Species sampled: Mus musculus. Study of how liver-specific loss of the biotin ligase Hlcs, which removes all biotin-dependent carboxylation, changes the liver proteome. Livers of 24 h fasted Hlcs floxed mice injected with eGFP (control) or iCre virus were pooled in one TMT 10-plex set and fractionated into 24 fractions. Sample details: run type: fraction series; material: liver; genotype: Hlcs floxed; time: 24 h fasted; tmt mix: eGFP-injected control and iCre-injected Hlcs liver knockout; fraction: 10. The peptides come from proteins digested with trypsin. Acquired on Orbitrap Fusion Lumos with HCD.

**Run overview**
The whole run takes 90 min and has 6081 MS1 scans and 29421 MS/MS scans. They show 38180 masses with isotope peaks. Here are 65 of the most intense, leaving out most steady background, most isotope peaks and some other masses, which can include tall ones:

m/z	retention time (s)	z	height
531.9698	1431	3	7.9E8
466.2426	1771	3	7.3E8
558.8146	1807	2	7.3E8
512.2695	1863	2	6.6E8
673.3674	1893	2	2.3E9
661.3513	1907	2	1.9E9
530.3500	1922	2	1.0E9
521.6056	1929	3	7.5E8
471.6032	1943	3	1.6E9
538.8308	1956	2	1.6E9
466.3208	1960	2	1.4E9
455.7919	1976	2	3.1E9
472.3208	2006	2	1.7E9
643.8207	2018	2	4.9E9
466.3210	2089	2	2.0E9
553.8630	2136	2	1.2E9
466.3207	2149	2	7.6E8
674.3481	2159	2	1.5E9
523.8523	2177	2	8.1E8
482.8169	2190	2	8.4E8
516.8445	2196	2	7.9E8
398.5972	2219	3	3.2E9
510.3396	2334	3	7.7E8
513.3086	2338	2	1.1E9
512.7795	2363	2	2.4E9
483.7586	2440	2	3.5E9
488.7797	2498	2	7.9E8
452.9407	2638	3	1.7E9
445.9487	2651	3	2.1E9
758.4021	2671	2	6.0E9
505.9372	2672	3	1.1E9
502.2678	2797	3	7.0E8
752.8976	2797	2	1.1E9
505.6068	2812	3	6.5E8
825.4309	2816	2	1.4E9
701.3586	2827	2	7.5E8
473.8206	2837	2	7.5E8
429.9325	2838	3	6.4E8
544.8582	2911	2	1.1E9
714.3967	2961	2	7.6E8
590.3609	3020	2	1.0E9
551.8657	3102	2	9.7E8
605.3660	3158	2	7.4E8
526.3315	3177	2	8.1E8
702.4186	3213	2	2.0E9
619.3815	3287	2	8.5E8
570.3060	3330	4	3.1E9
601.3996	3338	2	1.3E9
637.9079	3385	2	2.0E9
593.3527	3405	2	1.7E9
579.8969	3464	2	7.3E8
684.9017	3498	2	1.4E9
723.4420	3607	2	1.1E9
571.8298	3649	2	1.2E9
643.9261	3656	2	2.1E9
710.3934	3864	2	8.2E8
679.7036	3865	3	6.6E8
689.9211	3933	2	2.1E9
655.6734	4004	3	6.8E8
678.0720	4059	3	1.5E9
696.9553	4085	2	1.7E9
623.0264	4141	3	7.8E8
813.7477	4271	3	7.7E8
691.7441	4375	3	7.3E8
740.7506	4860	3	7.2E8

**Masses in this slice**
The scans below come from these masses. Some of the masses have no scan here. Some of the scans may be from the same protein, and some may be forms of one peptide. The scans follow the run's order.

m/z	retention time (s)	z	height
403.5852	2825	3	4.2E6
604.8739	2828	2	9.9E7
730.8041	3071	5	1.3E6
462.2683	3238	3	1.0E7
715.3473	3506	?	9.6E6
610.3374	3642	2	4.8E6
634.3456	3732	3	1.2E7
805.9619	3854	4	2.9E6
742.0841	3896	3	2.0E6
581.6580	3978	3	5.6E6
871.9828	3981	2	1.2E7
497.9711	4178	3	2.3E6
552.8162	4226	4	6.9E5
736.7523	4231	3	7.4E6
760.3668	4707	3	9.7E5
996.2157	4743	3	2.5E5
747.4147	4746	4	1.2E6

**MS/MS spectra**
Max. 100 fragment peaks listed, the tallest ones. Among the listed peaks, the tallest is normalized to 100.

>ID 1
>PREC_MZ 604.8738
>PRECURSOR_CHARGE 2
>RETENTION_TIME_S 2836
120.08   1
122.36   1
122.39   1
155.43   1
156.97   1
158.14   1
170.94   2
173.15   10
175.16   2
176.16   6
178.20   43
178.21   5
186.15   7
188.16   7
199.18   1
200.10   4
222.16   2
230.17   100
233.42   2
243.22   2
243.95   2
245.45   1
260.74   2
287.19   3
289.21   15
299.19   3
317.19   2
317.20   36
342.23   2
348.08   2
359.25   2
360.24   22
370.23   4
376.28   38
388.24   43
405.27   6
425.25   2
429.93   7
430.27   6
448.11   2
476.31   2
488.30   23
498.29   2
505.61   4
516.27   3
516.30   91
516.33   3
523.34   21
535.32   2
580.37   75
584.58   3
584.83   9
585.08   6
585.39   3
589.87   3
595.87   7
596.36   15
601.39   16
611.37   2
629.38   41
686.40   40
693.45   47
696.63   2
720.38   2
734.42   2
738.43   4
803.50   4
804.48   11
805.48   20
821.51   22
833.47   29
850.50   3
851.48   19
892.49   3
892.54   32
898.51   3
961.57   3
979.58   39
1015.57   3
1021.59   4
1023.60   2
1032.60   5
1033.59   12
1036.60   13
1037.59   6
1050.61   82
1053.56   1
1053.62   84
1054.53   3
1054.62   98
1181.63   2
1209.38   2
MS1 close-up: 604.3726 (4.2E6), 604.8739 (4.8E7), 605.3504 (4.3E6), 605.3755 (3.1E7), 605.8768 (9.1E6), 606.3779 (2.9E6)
What each peak is: 376.28 = y1 +K[+229.1629]; 523.34 = y2 +F; 580.37 = y3 +G; 693.45 = y4 +L; 821.51 = y5 +Q; 892.54 = y6 +A; 317.20 = b1 +[+229.1629]-S; 388.24 = b2 +A; 516.30 = b3 +Q; 629.38 = b4 +L; 686.40 = b5 +G; 833.47 = b6 +F; 359.25 = y1-NH3; 804.48 = y5-NH3; 370.23 = b2-H2O; 498.29 = b3-H2O; 611.37 = b4-H2O; 289.21 = a1; 360.24 = a2; 488.30 = a3; 601.39 = a4; 805.48 = a6; 595.87 = precursor-H2O++; 596.36 = precursor-NH3++; 200.10 = int(AQ); 120.08 = Imm-F; 230.17 = cleaved tag
First choice: [+229.1629]-SAQLGFK[+229.1629]
Chance of being right: 99%
Source protein: Dihydrolipoyl dehydrogenase, mitochondrial (Dld, O08749)

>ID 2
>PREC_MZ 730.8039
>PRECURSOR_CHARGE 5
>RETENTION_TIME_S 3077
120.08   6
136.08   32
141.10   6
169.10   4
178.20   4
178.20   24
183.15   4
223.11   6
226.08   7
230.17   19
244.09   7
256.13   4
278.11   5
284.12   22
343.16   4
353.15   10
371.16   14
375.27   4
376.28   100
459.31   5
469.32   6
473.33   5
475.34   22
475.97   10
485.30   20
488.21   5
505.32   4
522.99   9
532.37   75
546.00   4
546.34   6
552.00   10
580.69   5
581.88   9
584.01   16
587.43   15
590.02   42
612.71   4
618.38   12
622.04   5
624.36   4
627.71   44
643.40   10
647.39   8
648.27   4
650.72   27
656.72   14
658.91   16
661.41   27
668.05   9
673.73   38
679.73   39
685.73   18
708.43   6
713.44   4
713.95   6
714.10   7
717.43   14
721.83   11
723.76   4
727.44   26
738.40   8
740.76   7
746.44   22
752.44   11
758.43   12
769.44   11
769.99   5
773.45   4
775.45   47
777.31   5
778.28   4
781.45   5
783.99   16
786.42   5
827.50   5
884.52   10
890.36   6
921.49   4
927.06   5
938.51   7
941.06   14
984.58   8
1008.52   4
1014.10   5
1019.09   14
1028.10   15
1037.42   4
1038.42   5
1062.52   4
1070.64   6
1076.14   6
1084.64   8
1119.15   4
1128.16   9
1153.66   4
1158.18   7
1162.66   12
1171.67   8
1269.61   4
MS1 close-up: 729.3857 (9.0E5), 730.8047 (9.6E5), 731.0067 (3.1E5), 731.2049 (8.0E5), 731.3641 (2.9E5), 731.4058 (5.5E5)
What each peak is: 376.28 = y1 +K[+229.1629]; 475.34 = y2 +V; 532.37 = y3 +G; 661.41 = y4 +E; 775.45 = y5 +N; 938.51 = y6 +Y; 587.43 = b1 +[+229.1629]-K[+229.1629]; 469.32 = b4++ +PPR; 581.88 = b7++ +PGA; 658.91 = b9++ +PG; 727.44 = b10++ +H; 485.30 = b10+++; 783.99 = b11++ +L; 522.99 = b11+++; 827.50 = b12++ +S; 552.00 = b12+++; 884.52 = b13++ +N; 590.02 = b13+++; 941.06 = b14++ +L; 627.71 = b14+++; 984.58 = b15++ +S; 656.72 = b15+++; 1028.10 = b16++ +S; 685.73 = b16+++; 1084.64 = b17++ +I; 1128.16 = b18++ +S; 752.44 = b18+++; 1171.67 = b19++ +S; 781.45 = b19+++; 643.40 = y4-H2O; 758.43 = y5-NH3; 921.49 = y6-NH3; 1008.52 = y7-NH3; 1019.09 = b16-H2O++; 1119.15 = b18-H2O++; 1162.66 = b19-H2O++; 141.10 = int(AP-CO); 169.10 = int(AP); 226.08 = int(NE-H2O); 244.09 = int(NE); 256.13 = int(SPA); 278.11 = int(YN); 284.12 = int(PAD); 343.16 = int(SSPA); 371.16 = int(SPAD); 648.27 = int(PADSYN); 136.08 = Imm-Y; 230.17 = cleaved tag
First choice: [+229.1629]-K[+229.1629]PPRPGAPGHLSNLSSISSPADSYNEGVK[+229.1629]
Chance of being right: 99%
Source protein: Focal adhesion kinase 1 (Ptk2, P34152)

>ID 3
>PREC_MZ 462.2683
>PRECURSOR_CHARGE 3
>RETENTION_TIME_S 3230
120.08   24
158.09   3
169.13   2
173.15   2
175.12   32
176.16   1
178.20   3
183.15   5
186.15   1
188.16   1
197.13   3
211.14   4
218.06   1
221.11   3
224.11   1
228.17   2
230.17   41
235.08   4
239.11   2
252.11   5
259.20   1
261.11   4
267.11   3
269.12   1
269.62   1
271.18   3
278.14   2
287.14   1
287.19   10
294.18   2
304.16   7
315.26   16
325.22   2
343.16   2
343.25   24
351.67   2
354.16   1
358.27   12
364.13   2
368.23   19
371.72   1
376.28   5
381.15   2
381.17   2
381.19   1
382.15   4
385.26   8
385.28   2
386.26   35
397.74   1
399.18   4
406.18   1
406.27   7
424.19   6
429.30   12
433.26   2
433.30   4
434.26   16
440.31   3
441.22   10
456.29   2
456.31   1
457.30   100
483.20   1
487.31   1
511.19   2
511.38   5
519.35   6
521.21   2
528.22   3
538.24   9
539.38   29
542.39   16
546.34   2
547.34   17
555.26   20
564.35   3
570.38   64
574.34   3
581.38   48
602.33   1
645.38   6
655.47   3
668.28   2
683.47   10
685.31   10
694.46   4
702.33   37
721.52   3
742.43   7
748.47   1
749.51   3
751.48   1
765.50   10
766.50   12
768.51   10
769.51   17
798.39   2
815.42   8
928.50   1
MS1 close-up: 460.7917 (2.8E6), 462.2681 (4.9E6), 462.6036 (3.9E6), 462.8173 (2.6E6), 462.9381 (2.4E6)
What each peak is: 175.12 = y1 +R; 304.16 = y2 +E; 441.22 = y3 +H; 221.11 = y3++; 555.26 = y4 +N; 278.14 = y4++; 702.33 = y5 +F; 351.67 = y5++; 815.42 = y6 +I; 928.50 = y7 +L; 287.19 = b1 +[+229.1629]-G; 386.26 = b2 +V; 457.30 = b3 +A; 570.38 = b4 +L; 683.47 = b5 +I; 158.09 = y1-NH3; 287.14 = y2-NH3; 424.19 = y3-NH3; 538.24 = y4-NH3; 269.62 = y4-NH3++; 685.31 = y5-NH3; 343.16 = y5-NH3++; 798.39 = y6-NH3; 259.20 = a1; 358.27 = a2; 429.30 = a3; 542.39 = a4; 655.47 = a5; 224.11 = int(NH-CO); 239.11 = int(HE-CO); 252.11 = int(NH); 267.11 = int(HE); 381.15 = int(NHE); 399.18 = int(FNH); 528.22 = int(FNHE); 120.08 = Imm-F; 230.17 = cleaved tag
First choice: [+229.1629]-GVALIFNHER
Chance of being right: 99%
Source protein: Caspase-6 (Casp6, O08738)

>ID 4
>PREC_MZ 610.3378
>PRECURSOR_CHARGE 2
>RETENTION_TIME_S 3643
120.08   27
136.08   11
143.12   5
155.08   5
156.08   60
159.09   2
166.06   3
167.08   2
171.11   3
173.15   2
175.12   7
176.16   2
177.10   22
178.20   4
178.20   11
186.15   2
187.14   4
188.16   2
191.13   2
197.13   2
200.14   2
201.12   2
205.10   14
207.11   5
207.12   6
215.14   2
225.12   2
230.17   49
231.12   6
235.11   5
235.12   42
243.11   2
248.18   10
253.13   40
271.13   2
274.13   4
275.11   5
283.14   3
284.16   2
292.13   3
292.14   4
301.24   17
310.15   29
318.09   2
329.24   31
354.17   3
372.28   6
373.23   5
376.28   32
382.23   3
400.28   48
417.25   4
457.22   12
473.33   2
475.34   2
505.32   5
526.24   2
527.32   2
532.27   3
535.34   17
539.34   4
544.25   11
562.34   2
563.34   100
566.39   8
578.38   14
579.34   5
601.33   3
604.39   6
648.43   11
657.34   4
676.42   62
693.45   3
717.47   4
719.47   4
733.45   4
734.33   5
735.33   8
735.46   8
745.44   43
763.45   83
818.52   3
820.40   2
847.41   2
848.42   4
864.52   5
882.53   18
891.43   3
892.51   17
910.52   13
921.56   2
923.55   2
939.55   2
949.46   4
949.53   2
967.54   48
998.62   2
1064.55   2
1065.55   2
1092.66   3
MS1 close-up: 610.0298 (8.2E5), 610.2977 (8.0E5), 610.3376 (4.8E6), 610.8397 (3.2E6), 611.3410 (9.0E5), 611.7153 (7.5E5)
What each peak is: 156.08 = y1 +H; 253.13 = y2 +P; 310.15 = y3 +G; 457.22 = y4 +F; 544.25 = y5 +S; 657.34 = y6 +I; 820.40 = y7 +Y; 891.43 = y8 +A; 329.24 = b1 +[+229.1629]-V; 400.28 = b2 +A; 563.34 = b3 +Y; 676.42 = b4 +I; 763.45 = b5 +S; 910.52 = b6 +F; 967.54 = b7 +G; 235.12 = y2-H2O; 292.14 = y3-H2O; 526.24 = y5-H2O; 745.44 = b5-H2O; 892.51 = b6-H2O; 949.53 = b7-H2O; 301.24 = a1; 372.28 = a2; 535.34 = a3; 648.43 = a4; 735.46 = a5; 882.53 = a6; 939.55 = a7; 601.33 = precursor-H2O++; 155.08 = int(GP); 177.10 = int(FG-CO); 201.12 = int(IS); 205.10 = int(FG); 207.11 = int(AY-CO); 235.11 = int(AY); 292.13 = int(SFG); 120.08 = Imm-F; 136.08 = Imm-Y; 230.17 = cleaved tag
First choice: [+229.1629]-VAYISFGPH
Chance of being right: 99%
Source protein: Large ribosomal subunit protein eL14 (Rpl14, Q9CR57)

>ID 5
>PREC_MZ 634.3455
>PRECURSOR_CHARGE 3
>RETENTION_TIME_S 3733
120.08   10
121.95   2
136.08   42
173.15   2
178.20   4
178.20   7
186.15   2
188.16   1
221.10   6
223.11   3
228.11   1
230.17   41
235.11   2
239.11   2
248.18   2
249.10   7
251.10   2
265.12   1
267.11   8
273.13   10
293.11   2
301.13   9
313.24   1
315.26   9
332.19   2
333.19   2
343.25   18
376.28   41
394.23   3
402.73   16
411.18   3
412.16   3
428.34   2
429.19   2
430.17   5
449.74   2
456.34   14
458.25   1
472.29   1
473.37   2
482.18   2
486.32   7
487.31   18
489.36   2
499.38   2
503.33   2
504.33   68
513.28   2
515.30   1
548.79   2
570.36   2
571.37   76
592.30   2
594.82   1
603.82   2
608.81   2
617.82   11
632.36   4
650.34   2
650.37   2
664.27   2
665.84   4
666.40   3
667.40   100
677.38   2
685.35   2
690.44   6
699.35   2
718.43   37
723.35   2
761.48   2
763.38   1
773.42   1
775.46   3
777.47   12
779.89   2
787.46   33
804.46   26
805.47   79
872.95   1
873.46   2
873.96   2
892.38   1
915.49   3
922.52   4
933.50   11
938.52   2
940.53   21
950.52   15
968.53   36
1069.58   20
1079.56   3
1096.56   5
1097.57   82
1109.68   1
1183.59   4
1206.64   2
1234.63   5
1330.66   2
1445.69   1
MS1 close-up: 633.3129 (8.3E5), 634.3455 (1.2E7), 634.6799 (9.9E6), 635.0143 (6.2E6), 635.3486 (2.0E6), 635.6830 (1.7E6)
What each peak is: 376.28 = y1 +K[+229.1629]; 504.33 = y2 +Q; 667.40 = y3 +Y; 804.46 = y4 +H; 402.73 = y4++; 933.50 = y5 +E; 1096.56 = y6 +Y; 548.79 = y6++; 1183.59 = y7 +S; 592.30 = y7++; 1330.66 = y8 +F; 665.84 = y8++; 1445.69 = y9 +D; 723.35 = y9++; 779.89 = y10++ +L; 343.25 = b1 +[+229.1629]-L; 456.34 = b2 +L; 571.37 = b3 +D; 718.43 = b4 +F; 805.47 = b5 +S; 968.53 = b6 +Y; 1097.57 = b7 +E; 1234.63 = b8 +H; 617.82 = b8++; 699.35 = b9++ +Y; 763.38 = b10++ +Q; 486.32 = y2-H2O; 487.31 = y2-NH3; 650.37 = y3-NH3; 915.49 = y5-H2O; 458.25 = y5-H2O++; 787.46 = b5-H2O; 950.52 = b6-H2O; 1079.56 = b7-H2O; 608.81 = b8-H2O++; 315.26 = a1; 428.34 = a2; 690.44 = a4; 777.47 = a5; 940.53 = a6; 1069.58 = a7; 1206.64 = a8; 223.11 = int(SY-CO); 235.11 = int(FS); 239.11 = int(EH-CO); 249.10 = int(EH-H2O); 251.10 = int(SY); 265.12 = int(YE-CO); 267.11 = int(EH); 273.13 = int(HY-CO); 293.11 = int(YE); 301.13 = int(HY); 412.16 = int(YEH-H2O); 429.19 = int(HYQ); 430.17 = int(YEH); 120.08 = Imm-F; 136.08 = Imm-Y; 230.17 = cleaved tag
First choice: [+229.1629]-LLDFSYEHYQK[+229.1629]
Chance of being right: 99%
Source protein: BOS complex subunit NCLN (Ncln, Q8VCM8)

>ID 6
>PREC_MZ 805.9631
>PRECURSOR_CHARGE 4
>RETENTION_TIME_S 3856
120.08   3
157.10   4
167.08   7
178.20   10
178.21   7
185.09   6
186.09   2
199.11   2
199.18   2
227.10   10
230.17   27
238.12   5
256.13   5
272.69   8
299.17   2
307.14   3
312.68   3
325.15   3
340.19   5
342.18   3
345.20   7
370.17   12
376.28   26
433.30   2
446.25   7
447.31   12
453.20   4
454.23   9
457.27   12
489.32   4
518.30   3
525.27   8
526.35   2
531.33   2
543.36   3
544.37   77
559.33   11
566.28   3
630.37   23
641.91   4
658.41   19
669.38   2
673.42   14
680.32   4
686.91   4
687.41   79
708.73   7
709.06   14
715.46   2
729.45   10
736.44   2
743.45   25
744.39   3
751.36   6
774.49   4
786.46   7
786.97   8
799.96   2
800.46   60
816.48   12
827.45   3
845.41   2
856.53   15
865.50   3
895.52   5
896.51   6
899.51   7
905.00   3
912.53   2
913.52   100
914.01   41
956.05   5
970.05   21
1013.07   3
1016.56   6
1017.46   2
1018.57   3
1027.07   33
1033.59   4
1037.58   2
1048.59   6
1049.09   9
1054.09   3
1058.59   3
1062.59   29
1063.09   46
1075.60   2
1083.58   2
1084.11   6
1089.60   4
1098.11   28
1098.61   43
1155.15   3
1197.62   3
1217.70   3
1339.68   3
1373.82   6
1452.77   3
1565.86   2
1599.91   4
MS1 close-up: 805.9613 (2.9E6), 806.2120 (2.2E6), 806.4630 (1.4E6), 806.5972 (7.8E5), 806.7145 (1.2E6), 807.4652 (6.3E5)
What each peak is: 376.28 = y1 +K[+229.1629]; 447.31 = y2 +A; 544.37 = y3 +P; 272.69 = y3++; 658.41 = y4 +N; 729.45 = y5 +A; 816.48 = y6 +S; 913.52 = y7 +P; 457.27 = y7++; 345.20 = b1 +[+229.1629]-D; 446.25 = b2 +T; 559.33 = b3 +I; 630.37 = b4 +A; 743.45 = b5 +L; 856.53 = b6 +L; 1016.56 = b7 +C[+57.0215]; 1373.82 = b8 +K[+229.1629]; 687.41 = b8++; 1599.91 = b10 +PE; 800.46 = b10++; 970.05 = b13++ +PEL; 1027.07 = b14++ +N; 1062.59 = b15++ +A; 1098.11 = b16++ +A; 526.35 = y3-H2O; 895.52 = y7-H2O; 896.51 = y7-NH3; 905.00 = b12-NH3++; 1018.57 = b14-NH3++; 1089.60 = b16-NH3++; 531.33 = a3; 715.46 = a5; 157.10 = int(PS-CO); 167.08 = int(PS-H2O); 185.09 = int(PS); 186.09 = int(NA); 199.11 = int(PE-CO); 227.10 = int(PE); 238.12 = int(PSA-H2O); 256.13 = int(PSA); 299.17 = int(LNA); 340.19 = int(PEL); 370.17 = int(PSAN); 453.20 = int(PEPE); 454.23 = int(PELN); 518.30 = int(C[+57.0215]K[+229.1629]); 525.27 = int(PELNA); 566.28 = int(PEPEL); 680.32 = int(PEPELN); 744.39 = int(C[+57.0215]K[+229.1629]PE); 230.17 = cleaved tag; 1063.09 = b15++ isotope; 1098.61 = b16++ isotope
First choice: [+229.1629]-DTIALLC[+57.0215]K[+229.1629]PEPELNAAIPSANPAK[+229.1629]
Chance of being right: 99%
Source protein: Programmed cell death 6-interacting protein (Pdcd6ip, Q9WU78)

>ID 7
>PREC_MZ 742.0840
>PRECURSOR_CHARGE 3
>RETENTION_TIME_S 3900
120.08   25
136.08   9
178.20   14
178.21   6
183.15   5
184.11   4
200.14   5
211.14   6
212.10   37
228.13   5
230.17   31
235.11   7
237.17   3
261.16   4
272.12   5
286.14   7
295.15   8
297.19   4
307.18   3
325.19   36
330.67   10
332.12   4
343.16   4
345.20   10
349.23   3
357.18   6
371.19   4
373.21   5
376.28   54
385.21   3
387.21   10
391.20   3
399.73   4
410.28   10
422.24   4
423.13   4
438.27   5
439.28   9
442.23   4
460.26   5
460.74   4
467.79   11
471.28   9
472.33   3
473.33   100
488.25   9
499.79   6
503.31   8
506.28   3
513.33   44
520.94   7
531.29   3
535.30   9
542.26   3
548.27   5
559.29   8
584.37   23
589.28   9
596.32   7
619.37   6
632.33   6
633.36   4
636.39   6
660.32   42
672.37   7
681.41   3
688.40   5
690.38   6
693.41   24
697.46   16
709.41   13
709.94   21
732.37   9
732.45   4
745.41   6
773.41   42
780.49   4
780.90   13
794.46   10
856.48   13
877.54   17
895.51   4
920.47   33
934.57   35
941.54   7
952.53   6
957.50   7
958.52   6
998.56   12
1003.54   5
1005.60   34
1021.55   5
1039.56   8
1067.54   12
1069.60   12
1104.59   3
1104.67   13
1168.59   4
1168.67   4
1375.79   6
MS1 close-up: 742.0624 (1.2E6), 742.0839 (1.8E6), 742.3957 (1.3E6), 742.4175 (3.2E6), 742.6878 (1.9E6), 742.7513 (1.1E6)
What each peak is: 376.28 = y1 +K[+229.1629]; 513.33 = y2 +H; 584.37 = y3 +A; 697.46 = y4 +L; 349.23 = y4++; 941.54 = y6 +PM[+15.9949]; 471.28 = y6++; 998.56 = y7 +G; 499.79 = y7++; 1069.60 = y8 +A; 535.30 = y8++; 1168.67 = y9 +V; 211.14 = b2 +IP; 325.19 = b3 +N; 438.27 = b4 +I; 672.37 = b6 +YA; 957.50 = b9 +IGD; 780.49 = y5-CH4SO; 877.54 = y6-CH4SO; 439.28 = y6-CH4SO++; 934.57 = y7-CH4SO; 467.79 = y7-CH4SO++; 1005.60 = y8-CH4SO; 503.31 = y8-CH4SO++; 1104.67 = y9-CH4SO; 1375.79 = y12-CH4SO; 307.18 = b3-H2O; 183.15 = a2; 297.19 = a3; 410.28 = a4; 228.13 = int(VAG); 272.12 = int(GDV); 286.14 = int(IGD); 357.18 = int(AIGD); 371.19 = int(GDVV); 385.21 = int(IGDV); 391.20 = int(NIY); 488.25 = int(PNIY); 559.29 = int(PNIYA); 136.08 = Imm-Y; 230.17 = cleaved tag
First choice: IPNIYAIGDVVAGPM[+15.9949]LAHK[+229.1629]
Chance of being right: 98%
Source protein: Dihydrolipoyl dehydrogenase, mitochondrial (Dld, O08749)

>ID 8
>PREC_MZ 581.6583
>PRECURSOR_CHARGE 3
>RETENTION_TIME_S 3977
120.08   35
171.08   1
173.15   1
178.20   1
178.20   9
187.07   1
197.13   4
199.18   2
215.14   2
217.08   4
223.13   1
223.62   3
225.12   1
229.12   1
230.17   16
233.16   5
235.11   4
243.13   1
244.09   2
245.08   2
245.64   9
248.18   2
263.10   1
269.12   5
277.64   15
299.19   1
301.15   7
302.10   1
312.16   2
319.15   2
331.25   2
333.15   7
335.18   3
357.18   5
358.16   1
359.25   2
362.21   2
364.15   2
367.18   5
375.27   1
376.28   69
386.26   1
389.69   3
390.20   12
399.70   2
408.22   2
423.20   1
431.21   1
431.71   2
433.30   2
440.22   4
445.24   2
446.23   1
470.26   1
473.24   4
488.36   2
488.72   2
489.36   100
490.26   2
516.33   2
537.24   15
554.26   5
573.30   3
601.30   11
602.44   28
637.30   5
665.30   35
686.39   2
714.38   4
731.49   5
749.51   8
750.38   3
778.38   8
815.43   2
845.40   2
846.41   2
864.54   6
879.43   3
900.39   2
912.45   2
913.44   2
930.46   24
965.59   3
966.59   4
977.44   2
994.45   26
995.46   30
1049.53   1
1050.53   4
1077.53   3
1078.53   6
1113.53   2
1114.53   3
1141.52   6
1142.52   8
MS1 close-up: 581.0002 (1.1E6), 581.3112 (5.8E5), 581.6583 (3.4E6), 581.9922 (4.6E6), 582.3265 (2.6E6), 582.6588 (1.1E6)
What each peak is: 376.28 = y1 +K[+229.1629]; 489.36 = y2 +L; 602.44 = y3 +I; 749.51 = y4 +F; 864.54 = y5 +D; 965.59 = y6 +T; 390.20 = b1 +[+229.1629]-C[+57.0215]; 537.24 = b2 +M[+15.9949]; 665.30 = b3 +Q; 778.38 = b4 +L; 879.43 = b5 +T; 994.45 = b6 +D; 1141.52 = b7 +F; 359.25 = y1-NH3; 473.24 = b2-CH4SO; 601.30 = b3-CH4SO; 714.38 = b4-CH4SO; 815.43 = b5-CH4SO; 930.46 = b6-CH4SO; 1077.53 = b7-CH4SO; 362.21 = a1; 637.30 = a3; 750.38 = a4; 1113.53 = a7; 197.13 = int(LT-H2O); 215.14 = int(LT); 217.08 = int(TD); 235.11 = int(DF-CO); 263.10 = int(DF); 364.15 = int(TDF); 120.08 = Imm-F; 230.17 = cleaved tag; 995.46 = b6 isotope
First choice: [+229.1629]-C[+57.0215]M[+15.9949]QLTDFILK[+229.1629]
Chance of being right: 99%
Source protein: Large ribosomal subunit protein eL14 (Rpl14, Q9CR57)

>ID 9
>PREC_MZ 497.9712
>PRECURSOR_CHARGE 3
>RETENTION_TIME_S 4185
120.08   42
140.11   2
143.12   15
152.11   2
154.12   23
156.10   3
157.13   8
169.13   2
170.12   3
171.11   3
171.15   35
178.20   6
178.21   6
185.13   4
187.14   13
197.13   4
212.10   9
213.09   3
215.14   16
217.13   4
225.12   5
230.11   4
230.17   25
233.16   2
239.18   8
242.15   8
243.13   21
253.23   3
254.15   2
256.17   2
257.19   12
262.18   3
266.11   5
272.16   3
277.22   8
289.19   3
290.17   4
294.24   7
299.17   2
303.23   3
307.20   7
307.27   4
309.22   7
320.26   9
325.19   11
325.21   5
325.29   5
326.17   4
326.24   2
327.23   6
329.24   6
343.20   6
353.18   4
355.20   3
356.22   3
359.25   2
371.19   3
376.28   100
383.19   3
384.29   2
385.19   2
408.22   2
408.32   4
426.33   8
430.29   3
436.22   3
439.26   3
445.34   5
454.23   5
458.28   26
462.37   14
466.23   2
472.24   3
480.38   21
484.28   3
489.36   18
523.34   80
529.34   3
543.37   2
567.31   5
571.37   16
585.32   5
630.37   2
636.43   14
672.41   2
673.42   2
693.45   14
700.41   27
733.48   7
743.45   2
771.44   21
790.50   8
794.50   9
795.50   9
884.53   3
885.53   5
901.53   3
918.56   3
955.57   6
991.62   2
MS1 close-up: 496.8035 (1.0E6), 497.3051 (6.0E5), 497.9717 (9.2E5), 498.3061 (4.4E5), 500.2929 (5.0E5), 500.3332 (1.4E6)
What each peak is: 376.28 = y1 +K[+229.1629]; 523.34 = y2 +F; 262.18 = y2++; 636.43 = y3 +L; 693.45 = y4 +G; 794.50 = y5 +T; 243.13 = b2 +IE; 356.22 = b3 +I; 484.28 = b4 +Q; 585.32 = b5 +T; 359.25 = y1-NH3; 225.12 = b2-H2O; 567.31 = b5-H2O; 215.14 = a2; 254.15 = int(LTG-H2O); 272.16 = int(LTG); 325.19 = int(IQT-H2O); 343.20 = int(IQT); 353.18 = int(EIQ-H2O); 371.19 = int(EIQ); 472.24 = int(EIQT); 120.08 = Imm-F; 230.17 = cleaved tag; 795.50 = y5 isotope
First choice: IEIQTLTGLFK[+229.1629]
Chance of being right: 99%
Source protein: Caspase-6 (Casp6, O08738)

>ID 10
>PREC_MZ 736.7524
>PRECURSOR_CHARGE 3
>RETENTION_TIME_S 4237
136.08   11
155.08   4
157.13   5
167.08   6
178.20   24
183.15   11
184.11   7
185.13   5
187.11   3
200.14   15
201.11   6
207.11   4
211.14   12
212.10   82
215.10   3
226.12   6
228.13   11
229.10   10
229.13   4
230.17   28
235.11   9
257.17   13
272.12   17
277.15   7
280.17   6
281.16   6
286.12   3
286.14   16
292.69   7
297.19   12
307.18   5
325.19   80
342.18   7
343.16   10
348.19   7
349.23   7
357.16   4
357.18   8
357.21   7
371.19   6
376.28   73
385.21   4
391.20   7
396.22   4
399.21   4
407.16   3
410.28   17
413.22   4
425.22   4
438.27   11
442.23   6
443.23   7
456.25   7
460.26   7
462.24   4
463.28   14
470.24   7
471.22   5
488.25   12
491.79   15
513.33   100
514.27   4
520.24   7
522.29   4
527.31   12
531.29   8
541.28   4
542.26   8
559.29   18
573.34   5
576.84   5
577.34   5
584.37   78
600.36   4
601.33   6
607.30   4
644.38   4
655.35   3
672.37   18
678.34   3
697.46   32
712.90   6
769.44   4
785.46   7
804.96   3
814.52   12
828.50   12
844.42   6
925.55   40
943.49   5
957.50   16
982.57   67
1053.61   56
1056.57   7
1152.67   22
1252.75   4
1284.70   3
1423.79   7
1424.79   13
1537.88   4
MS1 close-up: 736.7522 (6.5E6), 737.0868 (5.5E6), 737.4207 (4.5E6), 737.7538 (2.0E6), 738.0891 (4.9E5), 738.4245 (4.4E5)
Relative to scan 7, this peptide measures about 15.99 Da lighter. Shared peaks include scan 7's b4, b6, b9, y1, y2, y3, y4 and y4++. Shifted by that mass, divided by the ion's charge: scan 7's y6 to 925.55, y6++ to 463.28, y7 to 982.57, y7++ to 491.79, y8 to 1053.61.
What each peak is: 376.28 = y1 +K[+229.1629]; 513.33 = y2 +H; 257.17 = y2++; 584.37 = y3 +A; 292.69 = y3++; 697.46 = y4 +L; 349.23 = y4++; 828.50 = y5 +M; 925.55 = y6 +P; 463.28 = y6++; 982.57 = y7 +G; 491.79 = y7++; 1053.61 = y8 +A; 527.31 = y8++; 1152.67 = y9 +V; 576.84 = y9++; 1423.79 = y12 +GDV; 211.14 = b2 +IP; 325.19 = b3 +N; 438.27 = b4 +I; 601.33 = b5 +Y; 672.37 = b6 +A; 785.46 = b7 +I; 957.50 = b9 +GD; 1056.57 = b10 +V; 307.18 = b3-H2O; 655.35 = b6-NH3; 183.15 = a2; 297.19 = a3; 410.28 = a4; 573.34 = a5; 644.38 = a6; 155.08 = int(GP); 157.13 = int(AI-CO); 184.11 = int(PN-CO); 185.13 = int(AI); 187.11 = int(DV-CO); 200.14 = int(NI-CO); 201.11 = int(PM-CO); 207.11 = int(YA-CO); 212.10 = int(PN); 215.10 = int(DV); 226.12 = int(AGP); 228.13 = int(NI); 229.10 = int(PM); 235.11 = int(YA); 272.12 = int(GDV); 277.15 = int(IY); 286.12 = int(GPM); 286.14 = int(IGD); 342.18 = int(PML); 348.19 = int(IYA); 357.16 = int(AGPM); 357.18 = int(AIGD); 371.19 = int(GDVV); 385.21 = int(IGDV); 391.20 = int(NIY); 399.21 = int(GPML); 413.22 = int(PMLA); 462.24 = int(NIYA); 488.25 = int(PNIY); 559.29 = int(PNIYA); 136.08 = Imm-Y; 230.17 = cleaved tag; 577.34 = y9++ isotope
First choice: IPNIYAIGDVVAGPMLAHK[+229.1629]
Chance of being right: 99%
Source protein: Dihydrolipoyl dehydrogenase, mitochondrial (Dld, O08749)

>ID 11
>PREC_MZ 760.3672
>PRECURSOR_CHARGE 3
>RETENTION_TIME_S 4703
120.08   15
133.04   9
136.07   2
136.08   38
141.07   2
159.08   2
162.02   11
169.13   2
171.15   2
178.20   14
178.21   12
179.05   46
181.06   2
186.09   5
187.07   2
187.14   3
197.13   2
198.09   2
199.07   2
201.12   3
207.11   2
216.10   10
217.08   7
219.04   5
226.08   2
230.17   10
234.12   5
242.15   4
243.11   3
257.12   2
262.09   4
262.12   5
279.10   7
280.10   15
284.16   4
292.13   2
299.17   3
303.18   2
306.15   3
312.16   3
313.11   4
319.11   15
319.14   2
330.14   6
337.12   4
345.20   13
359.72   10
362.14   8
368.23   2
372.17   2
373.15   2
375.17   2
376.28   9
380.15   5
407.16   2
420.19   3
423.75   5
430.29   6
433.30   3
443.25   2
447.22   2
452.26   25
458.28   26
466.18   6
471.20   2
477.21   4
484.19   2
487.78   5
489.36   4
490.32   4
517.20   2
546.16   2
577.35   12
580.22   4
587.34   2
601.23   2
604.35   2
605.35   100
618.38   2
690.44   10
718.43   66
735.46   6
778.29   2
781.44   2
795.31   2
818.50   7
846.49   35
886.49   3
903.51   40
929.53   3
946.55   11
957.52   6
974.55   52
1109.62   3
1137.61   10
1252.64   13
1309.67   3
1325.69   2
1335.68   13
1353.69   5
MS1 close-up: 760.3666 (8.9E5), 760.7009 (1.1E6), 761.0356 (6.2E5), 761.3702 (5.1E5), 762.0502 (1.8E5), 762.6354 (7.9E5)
What each peak is: 179.05 = y1 +C[+57.0215]; 280.10 = y2 +T; 337.12 = y3 +G; 484.19 = y4 +F; 345.20 = b1 +[+229.1629]-D; 458.28 = b2 +L; 605.35 = b3 +F; 718.43 = b4 +L; 846.49 = b5 +Q; 903.51 = b6 +G; 974.55 = b7 +A; 1137.61 = b8 +Y; 1252.64 = b9 +D; 1353.69 = b10 +T; 262.09 = y2-H2O; 319.11 = y3-H2O; 466.18 = y4-H2O; 580.22 = y5-H2O; 795.31 = y7-H2O; 587.34 = b3-H2O; 886.49 = b6-NH3; 957.52 = b7-NH3; 1335.68 = b10-H2O; 430.29 = a2; 577.35 = a3; 690.44 = a4; 818.50 = a5; 946.55 = a7; 1109.62 = a8; 1325.69 = a10; 141.07 = int(GT-H2O); 159.08 = int(GT); 186.09 = int(QG); 198.09 = int(SQ-H2O); 199.07 = int(DT-H2O); 201.12 = int(IS); 216.10 = int(SQ); 217.08 = int(DT); 234.12 = int(NF-CO); 242.15 = int(LQ); 243.11 = int(QN); 257.12 = int(QGA); 262.12 = int(NF); 279.10 = int(YD); 292.13 = int(GAY); 299.17 = int(LQG); 306.15 = int(FGT); 319.14 = int(NFG); 330.14 = int(SQN); 362.14 = int(YDT-H2O); 380.15 = int(YDT); 407.16 = int(GAYD); 420.19 = int(QGAY); 477.21 = int(SQNF); 120.08 = Imm-F; 133.04 = Imm-C(cam); 136.08 = Imm-Y; 230.17 = cleaved tag
First choice: [+229.1629]-DLFLQGAYDTISQNFGTC[+57.0215]
Chance of being right: 99%
Source protein: Dipeptidyl peptidase 2 (Dpp7, Q9ET22)

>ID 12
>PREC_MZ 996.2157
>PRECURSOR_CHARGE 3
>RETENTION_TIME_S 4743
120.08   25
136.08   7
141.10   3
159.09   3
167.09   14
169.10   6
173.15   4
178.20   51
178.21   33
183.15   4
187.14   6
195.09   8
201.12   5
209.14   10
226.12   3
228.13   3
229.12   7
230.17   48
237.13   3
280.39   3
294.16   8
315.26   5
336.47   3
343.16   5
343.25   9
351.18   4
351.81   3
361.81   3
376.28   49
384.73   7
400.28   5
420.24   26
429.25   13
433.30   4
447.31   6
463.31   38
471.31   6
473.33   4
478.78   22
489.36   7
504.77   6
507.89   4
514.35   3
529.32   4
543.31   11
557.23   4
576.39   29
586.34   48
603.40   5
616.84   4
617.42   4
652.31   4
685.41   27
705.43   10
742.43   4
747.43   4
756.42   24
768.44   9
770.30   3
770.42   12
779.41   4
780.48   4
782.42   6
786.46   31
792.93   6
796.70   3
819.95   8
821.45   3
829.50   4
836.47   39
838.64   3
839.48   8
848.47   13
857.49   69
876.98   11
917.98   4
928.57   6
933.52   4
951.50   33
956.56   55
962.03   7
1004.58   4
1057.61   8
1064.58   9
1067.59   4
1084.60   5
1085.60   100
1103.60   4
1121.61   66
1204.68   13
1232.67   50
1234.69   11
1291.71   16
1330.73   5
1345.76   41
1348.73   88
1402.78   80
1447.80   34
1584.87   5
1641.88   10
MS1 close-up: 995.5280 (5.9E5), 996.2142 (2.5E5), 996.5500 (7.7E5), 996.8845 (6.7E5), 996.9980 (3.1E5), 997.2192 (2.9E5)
What each peak is: 376.28 = y1 +K[+229.1629]; 463.31 = y2 +S; 576.39 = y3 +I; 705.43 = y4 +E; 836.47 = y5 +M; 951.50 = y6 +D; 1064.58 = y7 +I; 1121.61 = y8 +G; 1234.69 = y9 +I; 1291.71 = y10 +G; 1348.73 = y11 +G; 1447.80 = y12 +V; 1584.87 = y13 +H; 792.93 = y13++; 1641.88 = y14 +G; 821.45 = y14++; 343.25 = b1 +[+229.1629]-L; 400.28 = b2 +G; 471.31 = b3 +A; 586.34 = b4 +D; 685.41 = b5 +V; 786.46 = b6 +T; 857.49 = b7 +A; 956.56 = b8 +V; 1085.60 = b9 +E; 1232.67 = b10 +F; 1345.76 = b11 +L; 1402.78 = b12 +G; 770.42 = b13++ +H; 819.95 = b14++ +V; 848.47 = b15++ +G; 876.98 = b16++ +G; 933.52 = b17++ +I; 962.03 = b18++ +G; 1103.60 = y8-H2O; 1330.73 = y11-H2O; 768.44 = b6-H2O; 839.48 = b7-H2O; 1067.59 = b9-H2O; 315.26 = a1; 829.50 = a7; 928.57 = a8; 1057.61 = a9; 1204.68 = a10; 167.09 = int(GH-CO); 195.09 = int(GH); 201.12 = int(VT); 209.14 = int(HV-CO); 228.13 = int(GGI); 229.12 = int(VE); 237.13 = int(HV); 294.16 = int(GHV); 343.16 = int(GADV); 351.18 = int(GHVG); 120.08 = Imm-F; 230.17 = cleaved tag
First choice: [+229.1629]-LGADVTAVEFLGHVGGIGIDMEISK[+229.1629]
Chance of being right: 99%
Source protein: Dihydrolipoyl dehydrogenase, mitochondrial (Dld, O08749)

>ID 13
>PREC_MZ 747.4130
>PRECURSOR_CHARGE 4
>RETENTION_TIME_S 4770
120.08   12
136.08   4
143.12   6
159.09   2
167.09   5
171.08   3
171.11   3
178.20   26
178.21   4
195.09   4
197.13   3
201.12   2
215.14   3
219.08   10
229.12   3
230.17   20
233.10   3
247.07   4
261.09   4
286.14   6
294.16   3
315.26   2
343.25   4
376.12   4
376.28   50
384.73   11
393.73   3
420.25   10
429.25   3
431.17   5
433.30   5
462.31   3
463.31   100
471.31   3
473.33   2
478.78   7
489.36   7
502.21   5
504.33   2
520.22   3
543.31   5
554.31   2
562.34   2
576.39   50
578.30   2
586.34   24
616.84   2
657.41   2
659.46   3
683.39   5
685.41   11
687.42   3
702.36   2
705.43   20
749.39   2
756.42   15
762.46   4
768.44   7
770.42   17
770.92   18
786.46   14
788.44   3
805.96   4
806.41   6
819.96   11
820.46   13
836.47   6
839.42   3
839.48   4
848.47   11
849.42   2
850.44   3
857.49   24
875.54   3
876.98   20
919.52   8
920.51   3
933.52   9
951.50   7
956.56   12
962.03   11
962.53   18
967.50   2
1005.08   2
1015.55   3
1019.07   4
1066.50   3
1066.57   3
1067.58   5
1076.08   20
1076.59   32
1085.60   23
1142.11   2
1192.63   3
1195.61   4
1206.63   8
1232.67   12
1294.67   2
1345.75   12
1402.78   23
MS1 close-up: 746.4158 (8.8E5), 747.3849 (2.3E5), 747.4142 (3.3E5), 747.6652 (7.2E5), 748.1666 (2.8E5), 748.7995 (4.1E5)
The same neutral mass as scan 12, in a different charge state and at about the same time. Shared peaks include that scan's b17++, b18++, y1, y2, y3, y4, y5 and y6.
What each peak is: 376.28 = y1 +K[+229.1629]; 463.31 = y2 +S; 576.39 = y3 +I; 705.43 = y4 +E; 836.47 = y5 +M; 951.50 = y6 +D; 343.25 = b1 +[+229.1629]-L; 471.31 = b3 +GA; 586.34 = b4 +D; 685.41 = b5 +V; 786.46 = b6 +T; 857.49 = b7 +A; 956.56 = b8 +V; 1085.60 = b9 +E; 1232.67 = b10 +F; 1345.75 = b11 +L; 1402.78 = b12 +G; 770.42 = b13++ +H; 819.96 = b14++ +V; 848.47 = b15++ +G; 876.98 = b16++ +G; 933.52 = b17++ +I; 962.03 = b18++ +G; 1076.08 = b20++ +ID; 687.42 = y4-H2O; 768.44 = b6-H2O; 839.48 = b7-H2O; 315.26 = a1; 657.41 = a5; 143.12 = int(AV-CO); 167.09 = int(GH-CO); 171.11 = int(AV); 195.09 = int(GH); 201.12 = int(VT); 219.08 = int(DM-CO); 229.12 = int(VE); 233.10 = int(ME-CO); 247.07 = int(DM); 261.09 = int(ME); 286.14 = int(ADV); 294.16 = int(GHV); 376.12 = int(DME); 120.08 = Imm-F; 230.17 = cleaved tag; 770.92 = b13++ isotope; 820.46 = b14++ isotope; 962.53 = b18++ isotope; 1076.59 = b20++ isotope
First choice: [+229.1629]-LGADVTAVEFLGHVGGIGIDMEISK[+229.1629]
Chance of being right: 99%
Source protein: Dihydrolipoyl dehydrogenase, mitochondrial (Dld, O08749)

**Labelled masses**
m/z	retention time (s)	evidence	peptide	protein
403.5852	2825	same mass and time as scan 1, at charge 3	[+229.1629]-SAQLGFK[+229.1629]	Dld
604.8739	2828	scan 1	[+229.1629]-SAQLGFK[+229.1629]	Dld
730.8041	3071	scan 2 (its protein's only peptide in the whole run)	[+229.1629]-K[+229.1629]PPRPGAPGHLSNLSSISSPADSYNEGVK[+229.1629]	Ptk2 (rests on one peptide)
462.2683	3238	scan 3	[+229.1629]-GVALIFNHER	Casp6
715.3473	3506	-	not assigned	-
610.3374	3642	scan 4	[+229.1629]-VAYISFGPH	Rpl14
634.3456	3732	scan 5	[+229.1629]-LLDFSYEHYQK[+229.1629]	Ncln
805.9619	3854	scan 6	[+229.1629]-DTIALLC[+57.0215]K[+229.1629]PEPELNAAIPSANPAK[+229.1629]	Pdcd6ip
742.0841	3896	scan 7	IPNIYAIGDVVAGPM[+15.9949]LAHK[+229.1629]	Dld
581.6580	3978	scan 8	[+229.1629]-C[+57.0215]M[+15.9949]QLTDFILK[+229.1629]	Rpl14
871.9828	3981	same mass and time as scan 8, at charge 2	[+229.1629]-C[+57.0215]M[+15.9949]QLTDFILK[+229.1629]	Rpl14
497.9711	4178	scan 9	IEIQTLTGLFK[+229.1629]	Casp6
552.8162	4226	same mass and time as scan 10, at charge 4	IPNIYAIGDVVAGPMLAHK[+229.1629]	Dld
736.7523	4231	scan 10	IPNIYAIGDVVAGPMLAHK[+229.1629]	Dld
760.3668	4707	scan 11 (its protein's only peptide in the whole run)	[+229.1629]-DLFLQGAYDTISQNFGTC[+57.0215]	Dpp7 (rests on one peptide)
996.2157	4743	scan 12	[+229.1629]-LGADVTAVEFLGHVGGIGIDMEISK[+229.1629]	Dld
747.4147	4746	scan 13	[+229.1629]-LGADVTAVEFLGHVGGIGIDMEISK[+229.1629]	Dld

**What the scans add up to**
- Scans 1, 7, 10, 12 and 13: 3 peptides of Dihydrolipoyl dehydrogenase, mitochondrial (Dld, O08749). These scans cover residues 60-66, 235-259 and 347-365 of its 509 residues.
- Scans 3 and 9: 2 peptides of Caspase-6 (Casp6, O08738). These scans cover residues 28-37 and 117-127 of its 276 residues.
- Scans 4 and 8: 2 peptides of Large ribosomal subunit protein eL14 (Rpl14, Q9CR57). These scans cover residues 12-20 and 54-63 of its 217 residues.